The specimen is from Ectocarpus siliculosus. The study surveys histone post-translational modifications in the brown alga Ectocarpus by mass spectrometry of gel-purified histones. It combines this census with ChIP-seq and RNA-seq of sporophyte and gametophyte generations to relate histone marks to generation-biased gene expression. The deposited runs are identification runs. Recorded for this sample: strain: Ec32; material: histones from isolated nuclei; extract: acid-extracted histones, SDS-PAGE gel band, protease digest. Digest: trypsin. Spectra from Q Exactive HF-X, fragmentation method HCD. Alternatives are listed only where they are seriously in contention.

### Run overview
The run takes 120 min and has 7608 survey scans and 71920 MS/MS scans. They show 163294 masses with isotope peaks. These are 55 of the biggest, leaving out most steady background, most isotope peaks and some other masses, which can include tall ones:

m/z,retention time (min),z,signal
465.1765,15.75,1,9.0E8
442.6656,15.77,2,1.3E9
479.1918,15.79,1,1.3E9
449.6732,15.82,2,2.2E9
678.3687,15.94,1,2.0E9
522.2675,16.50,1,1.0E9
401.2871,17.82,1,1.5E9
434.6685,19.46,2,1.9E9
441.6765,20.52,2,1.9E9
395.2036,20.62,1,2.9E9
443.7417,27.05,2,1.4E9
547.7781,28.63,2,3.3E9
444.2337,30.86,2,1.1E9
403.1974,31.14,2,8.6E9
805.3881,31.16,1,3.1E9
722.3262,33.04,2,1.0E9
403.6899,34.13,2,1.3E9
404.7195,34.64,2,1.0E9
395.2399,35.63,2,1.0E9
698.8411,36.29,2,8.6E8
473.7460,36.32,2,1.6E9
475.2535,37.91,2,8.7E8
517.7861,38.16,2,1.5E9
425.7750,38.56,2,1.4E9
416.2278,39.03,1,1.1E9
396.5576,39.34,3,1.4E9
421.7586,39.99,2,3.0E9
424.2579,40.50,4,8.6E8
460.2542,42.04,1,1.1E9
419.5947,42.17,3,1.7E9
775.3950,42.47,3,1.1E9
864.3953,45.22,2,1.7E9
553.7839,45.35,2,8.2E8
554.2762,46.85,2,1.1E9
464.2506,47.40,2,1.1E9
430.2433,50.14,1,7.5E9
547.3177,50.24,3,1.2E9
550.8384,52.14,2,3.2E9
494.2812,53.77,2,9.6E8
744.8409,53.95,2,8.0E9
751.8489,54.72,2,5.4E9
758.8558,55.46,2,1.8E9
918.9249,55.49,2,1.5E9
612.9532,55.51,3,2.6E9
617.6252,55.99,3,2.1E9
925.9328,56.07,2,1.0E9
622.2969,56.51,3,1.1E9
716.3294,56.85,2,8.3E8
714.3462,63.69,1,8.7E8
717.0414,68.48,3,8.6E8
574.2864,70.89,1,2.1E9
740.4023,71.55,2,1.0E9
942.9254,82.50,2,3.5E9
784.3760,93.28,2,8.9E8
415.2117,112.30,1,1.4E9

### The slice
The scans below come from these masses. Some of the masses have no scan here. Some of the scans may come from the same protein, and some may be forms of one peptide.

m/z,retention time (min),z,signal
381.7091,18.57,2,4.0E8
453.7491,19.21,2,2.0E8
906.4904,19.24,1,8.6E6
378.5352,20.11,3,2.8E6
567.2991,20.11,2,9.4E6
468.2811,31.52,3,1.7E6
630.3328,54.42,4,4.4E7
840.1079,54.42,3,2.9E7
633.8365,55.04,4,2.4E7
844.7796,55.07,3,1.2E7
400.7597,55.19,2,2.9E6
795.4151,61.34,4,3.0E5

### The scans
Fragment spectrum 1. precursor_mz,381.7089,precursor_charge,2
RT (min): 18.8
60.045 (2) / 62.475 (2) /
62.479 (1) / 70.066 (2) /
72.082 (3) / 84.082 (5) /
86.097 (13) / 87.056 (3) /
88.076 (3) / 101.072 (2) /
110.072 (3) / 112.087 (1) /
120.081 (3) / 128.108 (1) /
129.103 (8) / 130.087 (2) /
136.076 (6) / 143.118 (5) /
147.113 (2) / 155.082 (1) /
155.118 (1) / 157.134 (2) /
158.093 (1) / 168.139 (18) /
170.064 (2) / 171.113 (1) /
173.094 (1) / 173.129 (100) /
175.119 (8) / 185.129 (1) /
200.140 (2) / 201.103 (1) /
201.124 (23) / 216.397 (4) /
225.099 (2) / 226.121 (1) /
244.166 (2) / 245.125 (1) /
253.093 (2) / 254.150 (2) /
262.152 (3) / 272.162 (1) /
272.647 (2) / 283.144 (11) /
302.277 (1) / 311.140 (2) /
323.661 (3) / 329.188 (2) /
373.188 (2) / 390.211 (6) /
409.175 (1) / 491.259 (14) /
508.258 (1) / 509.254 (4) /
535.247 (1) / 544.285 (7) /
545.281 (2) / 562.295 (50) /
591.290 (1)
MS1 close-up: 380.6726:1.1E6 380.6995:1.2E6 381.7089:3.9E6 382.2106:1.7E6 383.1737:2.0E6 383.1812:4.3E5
Sequences that fit:
1. SLATQSR (confidence 0.80)
From: Imm downregulated 23 (Esi_0085_0010, D7G7Q2), if the peptide is right
Fragment ions:
ion	m/z
a2	173.129
y5	562.295
b2	201.124
y4	491.259
imm. L/I	86.097
y1	175.119
y5-H2O	544.285
y3	390.211
y2	262.152
y3-NH3	373.188
a3	244.166
b3-H2O	254.150
y6-H2O^2	329.188
y5-H2O^2	272.647
a1	60.045
imm. Q	101.072
int(LA-CO)	157.134
y2-NH3	245.125
b3	272.162
y1-NH3	158.093
int(AT-H2O)	155.082
int(AT)	173.094
int(LA)	185.129
imm. R-NH3	112.087

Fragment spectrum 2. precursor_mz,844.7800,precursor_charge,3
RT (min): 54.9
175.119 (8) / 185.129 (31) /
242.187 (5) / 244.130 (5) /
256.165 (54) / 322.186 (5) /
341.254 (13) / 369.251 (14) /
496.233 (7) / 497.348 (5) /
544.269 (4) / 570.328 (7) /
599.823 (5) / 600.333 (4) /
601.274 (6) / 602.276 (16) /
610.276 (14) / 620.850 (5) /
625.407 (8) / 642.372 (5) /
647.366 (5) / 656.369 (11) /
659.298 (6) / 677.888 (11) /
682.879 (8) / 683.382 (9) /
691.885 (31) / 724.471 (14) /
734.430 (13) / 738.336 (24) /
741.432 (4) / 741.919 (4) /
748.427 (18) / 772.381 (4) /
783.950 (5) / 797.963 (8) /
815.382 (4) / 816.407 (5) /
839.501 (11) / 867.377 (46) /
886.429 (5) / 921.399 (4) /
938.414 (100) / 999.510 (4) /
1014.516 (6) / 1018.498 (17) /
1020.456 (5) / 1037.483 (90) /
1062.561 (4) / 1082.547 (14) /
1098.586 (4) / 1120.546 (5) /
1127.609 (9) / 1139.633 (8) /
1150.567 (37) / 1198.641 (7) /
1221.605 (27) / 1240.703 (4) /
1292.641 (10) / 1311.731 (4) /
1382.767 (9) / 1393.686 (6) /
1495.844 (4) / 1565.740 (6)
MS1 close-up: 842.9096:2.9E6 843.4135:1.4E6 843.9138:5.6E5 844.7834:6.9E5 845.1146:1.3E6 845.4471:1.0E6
Sequences that fit:
1. IAALKGAVDKGDTAAIVAEQNC[Carbamidomethyl]FR[Methyl] (confidence 0.99)
From: Imm downregulated 23 (Esi_0085_0010, D7G7Q2)
Fragment ions:
ion	m/z
y7	938.414
y8	1037.483
b3	256.165
y6	867.377
y9	1150.567
b15^2	691.885
b2	185.129
y10	1221.605
y5	738.336
b16^2	748.427
y19^2	1018.498
y4	610.276
b8	724.471
y20^2	1082.547
b4	369.251
a4	341.254
b9	839.501
b14^2	656.369
y11	1292.641
b15	1382.767
b15-H2O^2 13C	683.382
b15-H2O^2	682.879
b7	625.407
b17^2	797.963
b12	1139.633
b12^2	570.328
y3	496.233
y14	1565.740
y12	1393.686
int(LK)	242.187
b14-H2O^2	647.366
int(DK)	244.130
y8-NH3	1020.456
b5	497.348
b13^2	620.850
b14	1311.731
b16	1495.844

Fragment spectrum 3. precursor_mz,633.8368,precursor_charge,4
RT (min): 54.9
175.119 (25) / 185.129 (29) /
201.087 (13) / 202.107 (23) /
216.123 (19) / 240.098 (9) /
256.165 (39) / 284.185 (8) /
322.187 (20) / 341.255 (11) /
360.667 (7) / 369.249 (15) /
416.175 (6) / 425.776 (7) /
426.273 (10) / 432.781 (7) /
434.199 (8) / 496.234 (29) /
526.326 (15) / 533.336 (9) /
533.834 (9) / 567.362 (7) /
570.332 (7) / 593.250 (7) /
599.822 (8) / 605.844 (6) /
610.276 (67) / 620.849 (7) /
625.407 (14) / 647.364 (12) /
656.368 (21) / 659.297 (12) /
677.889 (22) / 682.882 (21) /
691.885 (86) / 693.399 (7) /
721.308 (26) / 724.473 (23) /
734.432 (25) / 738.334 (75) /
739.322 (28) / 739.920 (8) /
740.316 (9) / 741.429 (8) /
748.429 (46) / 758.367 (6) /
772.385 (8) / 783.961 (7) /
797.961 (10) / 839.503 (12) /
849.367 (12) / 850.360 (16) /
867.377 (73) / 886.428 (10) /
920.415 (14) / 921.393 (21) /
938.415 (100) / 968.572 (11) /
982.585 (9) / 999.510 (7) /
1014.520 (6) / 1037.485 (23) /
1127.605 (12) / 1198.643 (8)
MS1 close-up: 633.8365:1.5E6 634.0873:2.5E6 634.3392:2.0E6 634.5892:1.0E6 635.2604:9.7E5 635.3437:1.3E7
Same neutral mass as scan 2, at another charge and at about the same time. Recurring here: that scan's b16^2, b17^2, y3, y4, y5, y6, y7 and y8.
Sequences that fit:
1. IAALKGAVDKGDTAAIVAEQNC[Carbamidomethyl]FR[Methyl] (confidence 0.99)
From: Imm downregulated 23 (Esi_0085_0010, D7G7Q2)
Fragment ions:
ion	m/z
y7	938.415
b15^2	691.885
y5	738.334
y6	867.377
y4	610.276
b16^2	748.429
b3	256.165
y3	496.234
b2	185.129
y5-NH3	721.308
b8	724.473
y8	1037.485
b14^2	656.368
b15-H2O^2	682.882
y7-NH3	921.393
y6-NH3	850.360
b4	369.249
b7	625.407
int(AE)	201.087
b9	839.503
y6-H2O	849.367
b14-H2O^2	647.364
a4	341.255
b17^2	797.961
b16-NH3^2	739.920
b13^2	620.849
y4-NH3	593.250
int(DKGD)	416.175

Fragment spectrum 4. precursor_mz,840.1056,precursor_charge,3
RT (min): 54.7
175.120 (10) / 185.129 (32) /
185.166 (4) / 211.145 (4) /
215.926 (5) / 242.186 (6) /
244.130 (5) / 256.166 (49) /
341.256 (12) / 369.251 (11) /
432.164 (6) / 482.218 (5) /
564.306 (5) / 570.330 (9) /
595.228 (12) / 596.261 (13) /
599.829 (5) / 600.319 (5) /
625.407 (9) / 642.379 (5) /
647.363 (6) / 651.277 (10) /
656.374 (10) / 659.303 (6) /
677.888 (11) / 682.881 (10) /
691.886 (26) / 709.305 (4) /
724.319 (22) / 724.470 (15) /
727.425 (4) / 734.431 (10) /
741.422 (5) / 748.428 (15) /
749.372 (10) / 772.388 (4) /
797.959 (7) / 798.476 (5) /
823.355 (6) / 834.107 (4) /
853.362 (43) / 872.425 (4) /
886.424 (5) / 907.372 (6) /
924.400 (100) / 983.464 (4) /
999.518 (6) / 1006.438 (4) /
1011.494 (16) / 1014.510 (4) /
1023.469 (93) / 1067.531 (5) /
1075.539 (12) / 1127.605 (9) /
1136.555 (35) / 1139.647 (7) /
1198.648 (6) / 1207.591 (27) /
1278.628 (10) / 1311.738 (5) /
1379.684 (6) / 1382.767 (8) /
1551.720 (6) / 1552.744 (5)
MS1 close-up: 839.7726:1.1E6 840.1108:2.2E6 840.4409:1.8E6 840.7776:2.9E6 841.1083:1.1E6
Compared with scan 3, the neutral mass is about 14.02 Da lighter. The peaks in common include that scan's b3, b4, b7, b8, b14^2, b15^2, b16^2 and b17^2. Shifted by that mass: scan 3's y3 to 482.218, y4 to 596.261, y5 to 724.319, y6 to 853.362, y7 to 924.400.
Sequences that fit:
1. IAALKGAVDKGDTAAIVAEQNC[Carbamidomethyl]FR (confidence 0.99)
From: Imm downregulated 23 (Esi_0085_0010, D7G7Q2)
Fragment ions:
ion	m/z
y7	924.400
y8	1023.469
b3	256.166
y6	853.362
y9	1136.555
b2	185.129
y10	1207.591
b15^2	691.886
y5	724.319
y19^2	1011.494
b16^2	748.428
b8	724.470
y4	596.261
a4	341.256
y20^2	1075.539
b4	369.251
b15-H2O^2	682.881
y11	1278.628
y1	175.120
b14^2	656.374
b7	625.407
b12^2	570.330
b15	1382.767
b12	1139.647
b17^2	797.959
y7-NH3	907.372
b14-H2O^2	647.363
y14	1551.720
y12	1379.684
int(LK)	242.186
y3	482.218
int(DK)	244.130
b14	1311.738
y8-NH3	1006.438
precursor-H2O^3	834.107

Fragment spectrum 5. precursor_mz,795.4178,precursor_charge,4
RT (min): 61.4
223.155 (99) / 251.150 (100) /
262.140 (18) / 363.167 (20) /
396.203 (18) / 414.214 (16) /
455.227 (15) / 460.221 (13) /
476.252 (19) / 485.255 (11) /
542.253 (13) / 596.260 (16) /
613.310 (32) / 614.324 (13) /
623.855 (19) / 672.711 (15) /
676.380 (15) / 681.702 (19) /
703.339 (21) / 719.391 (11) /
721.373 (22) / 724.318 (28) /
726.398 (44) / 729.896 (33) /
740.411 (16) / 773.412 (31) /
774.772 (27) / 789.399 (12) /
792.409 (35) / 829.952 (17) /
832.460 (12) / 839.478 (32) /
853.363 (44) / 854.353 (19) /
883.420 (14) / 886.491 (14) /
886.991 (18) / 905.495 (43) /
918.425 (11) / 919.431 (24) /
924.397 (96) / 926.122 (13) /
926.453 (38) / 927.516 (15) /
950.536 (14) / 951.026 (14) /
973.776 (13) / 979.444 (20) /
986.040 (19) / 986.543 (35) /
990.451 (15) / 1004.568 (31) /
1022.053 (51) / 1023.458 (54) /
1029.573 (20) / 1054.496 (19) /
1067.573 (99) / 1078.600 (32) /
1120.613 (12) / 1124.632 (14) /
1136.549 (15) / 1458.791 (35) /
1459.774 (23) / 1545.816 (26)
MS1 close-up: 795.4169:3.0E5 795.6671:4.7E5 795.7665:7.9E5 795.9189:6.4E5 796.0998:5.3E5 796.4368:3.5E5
Against scan 4, the neutral mass is about 660.35 Da heavier. Shared peaks include that scan's y4, y5, y6, y7, y8 and y9. Shifted by that mass, divided by the ion's charge: scan 4's b14^2 to 986.543 (b20^2 here), b15^2 to 1022.053 (b21^2 here), b16^2 to 1078.600 (b22^2 here).
Sequences that fit:
1. GIYGNRIAALKGAVDKGDTAAIVAEQNC[Carbamidomethyl]FR (confidence 0.90)
From: Imm downregulated 23 (Esi_0085_0010, D7G7Q2)
Fragment ions:
ion	m/z
y7	924.397
y8	1023.458
b21^2	1022.053
y6	853.363
b20^2	986.543
b22^2	1078.600
y5	724.318
b10	1029.573
b21^3	681.702
y4	596.260
y9	1136.549
b19^2	951.026
b22^3	719.391
Likely co-fragmented peptide: HIYAQIISPDGGKVLASASTLDK, 3+, precursor 795.43. Ions: b2 251.150, y2 262.140, b3 414.214, b5 613.310, y7 721.373, y8 792.409, b7 839.478, y9 905.495, y16 1545.816

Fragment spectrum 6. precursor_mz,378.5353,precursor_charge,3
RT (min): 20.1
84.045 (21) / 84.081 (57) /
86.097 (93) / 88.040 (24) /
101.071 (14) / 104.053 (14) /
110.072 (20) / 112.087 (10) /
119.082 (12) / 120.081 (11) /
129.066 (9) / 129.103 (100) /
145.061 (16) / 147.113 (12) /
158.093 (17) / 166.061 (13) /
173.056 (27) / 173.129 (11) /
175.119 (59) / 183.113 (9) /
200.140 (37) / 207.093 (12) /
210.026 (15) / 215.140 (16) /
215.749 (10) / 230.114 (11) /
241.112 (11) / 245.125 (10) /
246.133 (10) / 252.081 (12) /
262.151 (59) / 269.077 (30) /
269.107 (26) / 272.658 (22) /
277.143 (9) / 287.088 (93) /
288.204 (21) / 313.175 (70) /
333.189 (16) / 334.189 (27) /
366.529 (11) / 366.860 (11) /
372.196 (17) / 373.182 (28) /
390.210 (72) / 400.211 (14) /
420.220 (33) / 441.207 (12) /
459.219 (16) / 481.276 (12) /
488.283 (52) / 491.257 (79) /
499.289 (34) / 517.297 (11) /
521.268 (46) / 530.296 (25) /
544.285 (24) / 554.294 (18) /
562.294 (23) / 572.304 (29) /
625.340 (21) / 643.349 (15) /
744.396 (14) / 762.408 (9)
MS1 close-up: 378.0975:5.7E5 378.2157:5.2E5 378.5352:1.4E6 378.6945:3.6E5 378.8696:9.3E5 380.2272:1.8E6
Sequences that fit:
1. DGAKSLATQSR (confidence 0.99)
From: Imm downregulated 23 (Esi_0085_0010, D7G7Q2)
Fragment ions:
ion	m/z
imm. L/I	86.097
y4	491.257
y3	390.210
y1	175.119
y2	262.151
imm. K-NH3	84.081
int(AK)	200.140
b6	572.304
y3-NH3	373.182
b2	173.056
a1	88.040
y5-H2O	544.285
y5	562.294
imm. Q-NH3	84.045
b6-H2O	554.294
y3-H2O	372.196
y1-NH3	158.093
b5	459.219
a2	145.061
b8	744.396
imm. Q	101.071
b5-H2O	441.207
y9^2	481.276
b5^2	230.114
y4^2	246.133
y2-NH3	245.125
imm. R-NH3	112.087
y7	762.408
int(GA)	129.066

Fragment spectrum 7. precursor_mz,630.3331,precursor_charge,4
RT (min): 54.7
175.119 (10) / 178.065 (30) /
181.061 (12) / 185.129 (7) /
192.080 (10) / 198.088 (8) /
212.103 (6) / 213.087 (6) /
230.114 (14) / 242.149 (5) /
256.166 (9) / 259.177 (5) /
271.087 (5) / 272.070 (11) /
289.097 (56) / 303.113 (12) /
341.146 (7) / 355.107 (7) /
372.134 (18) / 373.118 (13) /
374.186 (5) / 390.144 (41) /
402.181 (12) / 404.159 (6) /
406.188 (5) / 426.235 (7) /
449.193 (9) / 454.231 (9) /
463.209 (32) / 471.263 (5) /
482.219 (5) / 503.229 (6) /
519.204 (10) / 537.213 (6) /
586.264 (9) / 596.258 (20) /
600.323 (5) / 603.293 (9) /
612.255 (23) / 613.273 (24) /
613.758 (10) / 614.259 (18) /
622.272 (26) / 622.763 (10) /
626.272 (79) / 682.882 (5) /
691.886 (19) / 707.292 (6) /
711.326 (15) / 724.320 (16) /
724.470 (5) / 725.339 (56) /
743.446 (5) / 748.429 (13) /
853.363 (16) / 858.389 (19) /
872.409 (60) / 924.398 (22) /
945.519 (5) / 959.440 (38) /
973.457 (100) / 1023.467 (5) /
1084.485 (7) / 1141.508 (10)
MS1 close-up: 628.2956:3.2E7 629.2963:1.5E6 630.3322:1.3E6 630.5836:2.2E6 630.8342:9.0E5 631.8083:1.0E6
Same neutral mass as scan 4, in a different charge state and at about the same time. Recurring here: scan 4's b16^2, y1, y3, y4, y5, y6, y7 and y8.
Sequences that fit:
1. IAALKGAVDKGDTAAIVAEQNC[Carbamidomethyl]FR (confidence 0.90)
From: Imm downregulated 23 (Esi_0085_0010, D7G7Q2)
Fragment ions:
ion	m/z
y7	924.398
y4	596.258
b15^2	691.886
y5	724.320
y6	853.363
b16^2	748.429
y1	175.119
b3	256.166
b2	185.129
y5-NH3	707.292
y8-H2O^2	503.229
y8	1023.467
b8	724.470
y3	482.219
b15-H2O^2	682.882

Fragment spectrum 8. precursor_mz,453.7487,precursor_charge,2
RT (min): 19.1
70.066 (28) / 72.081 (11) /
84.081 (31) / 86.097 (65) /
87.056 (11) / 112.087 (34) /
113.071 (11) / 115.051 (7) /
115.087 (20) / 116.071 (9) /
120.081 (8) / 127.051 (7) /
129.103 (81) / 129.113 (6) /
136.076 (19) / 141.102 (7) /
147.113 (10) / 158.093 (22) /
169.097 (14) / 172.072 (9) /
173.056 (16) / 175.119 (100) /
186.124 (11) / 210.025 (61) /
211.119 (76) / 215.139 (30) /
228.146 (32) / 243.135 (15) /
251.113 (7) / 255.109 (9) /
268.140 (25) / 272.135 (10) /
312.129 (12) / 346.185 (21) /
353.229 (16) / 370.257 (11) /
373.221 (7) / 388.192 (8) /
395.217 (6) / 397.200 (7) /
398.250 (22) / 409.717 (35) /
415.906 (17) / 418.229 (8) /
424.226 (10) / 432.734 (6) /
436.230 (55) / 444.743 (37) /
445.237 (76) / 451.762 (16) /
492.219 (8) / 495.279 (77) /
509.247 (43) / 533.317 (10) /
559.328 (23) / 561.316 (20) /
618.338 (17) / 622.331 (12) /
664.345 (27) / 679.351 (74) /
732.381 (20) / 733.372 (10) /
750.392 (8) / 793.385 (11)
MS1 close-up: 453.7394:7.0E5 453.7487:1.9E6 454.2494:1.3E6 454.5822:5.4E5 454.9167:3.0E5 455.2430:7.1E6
Sequences that fit:
1. ARGIYGNR (confidence 0.99)
From: Imm downregulated 23 (Esi_0085_0010, D7G7Q2)
Fragment ions:
ion	m/z
y1	175.119
b2-NH3	211.119
precursor-NH3^2	445.237
y6	679.351
imm. L/I	86.097
y4	509.247
precursor-H2O^2	444.743
y7-NH3^2	409.717
imm. R-NH3	112.087
b2	228.146
b3-NH3	268.140
b4	398.250
y1-NH3	158.093
y3	346.185
b7	732.381
b5	561.316
imm. Y	136.076
b6	618.338
y5	622.331
a4	370.257
imm. N	87.056
y2-NH3	272.135
a5	533.317
int(GN)	172.072
y7^2	418.229
y4-NH3	492.219
imm. R	129.113

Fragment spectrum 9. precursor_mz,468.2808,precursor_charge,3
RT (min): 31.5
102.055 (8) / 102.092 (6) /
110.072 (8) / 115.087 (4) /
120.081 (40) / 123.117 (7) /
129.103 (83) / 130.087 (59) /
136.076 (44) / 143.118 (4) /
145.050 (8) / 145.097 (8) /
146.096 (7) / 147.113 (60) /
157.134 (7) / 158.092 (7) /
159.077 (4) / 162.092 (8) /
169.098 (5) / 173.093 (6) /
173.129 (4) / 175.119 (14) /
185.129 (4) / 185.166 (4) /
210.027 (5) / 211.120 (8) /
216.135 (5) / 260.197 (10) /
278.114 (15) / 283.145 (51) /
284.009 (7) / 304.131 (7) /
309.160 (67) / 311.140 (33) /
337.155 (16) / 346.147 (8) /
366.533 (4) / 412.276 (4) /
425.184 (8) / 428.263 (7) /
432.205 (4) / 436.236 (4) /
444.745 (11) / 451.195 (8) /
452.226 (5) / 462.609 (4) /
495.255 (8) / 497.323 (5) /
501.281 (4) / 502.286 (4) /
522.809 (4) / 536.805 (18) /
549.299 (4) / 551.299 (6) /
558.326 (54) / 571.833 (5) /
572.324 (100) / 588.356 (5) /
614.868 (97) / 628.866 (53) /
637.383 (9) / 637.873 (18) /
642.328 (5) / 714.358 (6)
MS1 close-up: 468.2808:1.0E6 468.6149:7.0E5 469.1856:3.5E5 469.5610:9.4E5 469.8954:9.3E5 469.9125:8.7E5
Sequences that fit:
1. ARGIYGNRIAALK (confidence 0.99)
From: Imm downregulated 23 (Esi_0085_0010, D7G7Q2)
Fragment ions:
ion	m/z
b11^2	572.324
y1-H2O	129.103
y1	147.113
y1-NH3	130.087
b12^2	628.866
imm. Y	136.076
b10^2	536.805
b8^2	444.745
y2	260.197
b2-NH3	211.120
y11^2	588.356
b9^2	501.281
precursor-NH3^3	462.609

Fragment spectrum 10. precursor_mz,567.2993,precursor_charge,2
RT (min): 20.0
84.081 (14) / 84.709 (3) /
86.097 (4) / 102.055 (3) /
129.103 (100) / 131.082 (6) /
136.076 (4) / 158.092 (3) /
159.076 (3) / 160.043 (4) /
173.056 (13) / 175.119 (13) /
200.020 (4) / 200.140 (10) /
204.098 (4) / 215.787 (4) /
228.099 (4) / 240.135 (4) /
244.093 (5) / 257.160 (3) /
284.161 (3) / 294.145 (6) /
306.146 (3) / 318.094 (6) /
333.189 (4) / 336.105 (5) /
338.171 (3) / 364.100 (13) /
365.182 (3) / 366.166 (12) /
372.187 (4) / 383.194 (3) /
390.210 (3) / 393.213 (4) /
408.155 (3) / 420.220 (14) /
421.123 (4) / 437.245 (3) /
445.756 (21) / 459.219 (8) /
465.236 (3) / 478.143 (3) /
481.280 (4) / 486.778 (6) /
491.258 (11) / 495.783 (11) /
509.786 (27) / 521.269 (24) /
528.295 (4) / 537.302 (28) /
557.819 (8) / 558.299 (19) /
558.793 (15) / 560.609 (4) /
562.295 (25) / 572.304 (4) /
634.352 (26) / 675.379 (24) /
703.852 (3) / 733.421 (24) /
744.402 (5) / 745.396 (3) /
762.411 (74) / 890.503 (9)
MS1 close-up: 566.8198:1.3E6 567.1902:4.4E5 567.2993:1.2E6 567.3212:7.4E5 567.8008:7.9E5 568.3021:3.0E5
The same neutral mass as scan 6, at another charge and at about the same time. Shared peaks include that scan's b5, b6, y1, y3, y4, y5, y7 and y9^2.
Sequences that fit:
1. DGAKSLATQSR (confidence 0.99)
From: Imm downregulated 23 (Esi_0085_0010, D7G7Q2)
Fragment ions:
ion	m/z
y7	762.411
y10^2	509.786
y5	562.295
y6	675.379
y8^2	445.756
precursor-H2O^2	558.299
imm. K-NH3	84.081
y1	175.119
b2	173.056
y4	491.258
int(AK)	200.140
y8	890.503
b5	459.219
b3	244.093
y9^2	481.280
b4	372.187
b6	572.304
imm. L/I	86.097
y3	390.210
y8-NH3^2	437.245
y1-NH3	158.092
int(GAK)	257.160

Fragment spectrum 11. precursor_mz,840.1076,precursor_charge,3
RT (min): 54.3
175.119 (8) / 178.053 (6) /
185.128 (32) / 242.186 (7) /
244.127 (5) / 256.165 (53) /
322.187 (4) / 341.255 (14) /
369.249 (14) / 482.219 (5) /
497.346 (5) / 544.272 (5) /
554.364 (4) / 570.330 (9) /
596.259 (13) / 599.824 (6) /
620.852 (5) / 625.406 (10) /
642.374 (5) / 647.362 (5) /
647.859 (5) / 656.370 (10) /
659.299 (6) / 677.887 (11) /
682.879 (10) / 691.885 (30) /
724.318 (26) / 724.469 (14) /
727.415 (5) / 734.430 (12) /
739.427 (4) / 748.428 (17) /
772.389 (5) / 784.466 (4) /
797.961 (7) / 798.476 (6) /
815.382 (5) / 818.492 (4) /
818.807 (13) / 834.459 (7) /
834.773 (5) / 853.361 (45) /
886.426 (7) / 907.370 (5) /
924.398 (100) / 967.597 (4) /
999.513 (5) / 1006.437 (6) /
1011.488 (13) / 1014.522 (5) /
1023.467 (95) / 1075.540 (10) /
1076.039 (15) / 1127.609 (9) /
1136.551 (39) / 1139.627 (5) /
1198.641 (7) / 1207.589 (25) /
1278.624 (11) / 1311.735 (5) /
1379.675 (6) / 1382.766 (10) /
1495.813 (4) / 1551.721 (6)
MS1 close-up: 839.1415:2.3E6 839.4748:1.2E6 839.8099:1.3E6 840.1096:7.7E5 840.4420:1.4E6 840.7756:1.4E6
The same neutral mass as scan 7, in a different charge state and at about the same time. Recurring here: scan 7's b16^2, y1, y3, y4, y5, y6, y7 and y8.
Sequences that fit:
1. IAALKGAVDKGDTAAIVAEQNC[Carbamidomethyl]FR (confidence 0.99)
From: Imm downregulated 23 (Esi_0085_0010, D7G7Q2)
Fragment ions:
ion	m/z
y7	924.398
y8	1023.467
b3	256.165
y6	853.361
y9	1136.551
b2	185.128
b15^2	691.885
y5	724.318
y10	1207.589
b16^2	748.428
y20^2 13C	1076.039
b8	724.469
a4	341.255
b4	369.249
y19^2	1011.488
y4	596.259
y11	1278.624
b15-H2O^2	682.879
b14^2	656.370
y20^2	1075.540
b7	625.406
b15	1382.766
b12^2	570.330
y1	175.119
b17^2	797.961
int(LK)	242.186
y12	1379.675
y14	1551.721
y8-NH3	1006.437
y3	482.219
b5	497.346
b14-NH3^2	647.859
b14-H2O^2	647.362
int(DK)	244.127
y7-NH3	907.370
b13^2	620.852
b14	1311.735
b10	967.597
b16-H2O^2	739.427
b6	554.364
y2	322.187

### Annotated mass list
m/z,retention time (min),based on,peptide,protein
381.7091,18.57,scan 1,SLATQSR (uncertain),"Imm downregulated 23 (D7G7Q2), if the peptide is right"
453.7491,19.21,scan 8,ARGIYGNR,Imm downregulated 23 (D7G7Q2)
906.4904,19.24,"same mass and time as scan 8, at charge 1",ARGIYGNR,Imm downregulated 23 (D7G7Q2)
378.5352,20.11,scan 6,DGAKSLATQSR,Imm downregulated 23 (D7G7Q2)
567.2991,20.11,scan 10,DGAKSLATQSR,Imm downregulated 23 (D7G7Q2)
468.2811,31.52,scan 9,ARGIYGNRIAALK,Imm downregulated 23 (D7G7Q2)
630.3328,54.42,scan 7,IAALKGAVDKGDTAAIVAEQNC[Carbamidomethyl]FR,Imm downregulated 23 (D7G7Q2)
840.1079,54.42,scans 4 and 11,IAALKGAVDKGDTAAIVAEQNC[Carbamidomethyl]FR,Imm downregulated 23 (D7G7Q2)
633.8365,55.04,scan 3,IAALKGAVDKGDTAAIVAEQNC[Carbamidomethyl]FR[Methyl],Imm downregulated 23 (D7G7Q2)
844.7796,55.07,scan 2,IAALKGAVDKGDTAAIVAEQNC[Carbamidomethyl]FR[Methyl],Imm downregulated 23 (D7G7Q2)
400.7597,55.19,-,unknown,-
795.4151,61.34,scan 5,GIYGNRIAALKGAVDKGDTAAIVAEQNC[Carbamidomethyl]FR,Imm downregulated 23 (D7G7Q2)

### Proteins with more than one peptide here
- Scans 2, 3, 4, 5, 6, 7, 8, 9, 10 and 11: 5 peptides of Imm downregulated 23 (Esi_0085_0010, D7G7Q2). These scans cover residues 70-112 of its 192 residues. Scan 1 may belong here too.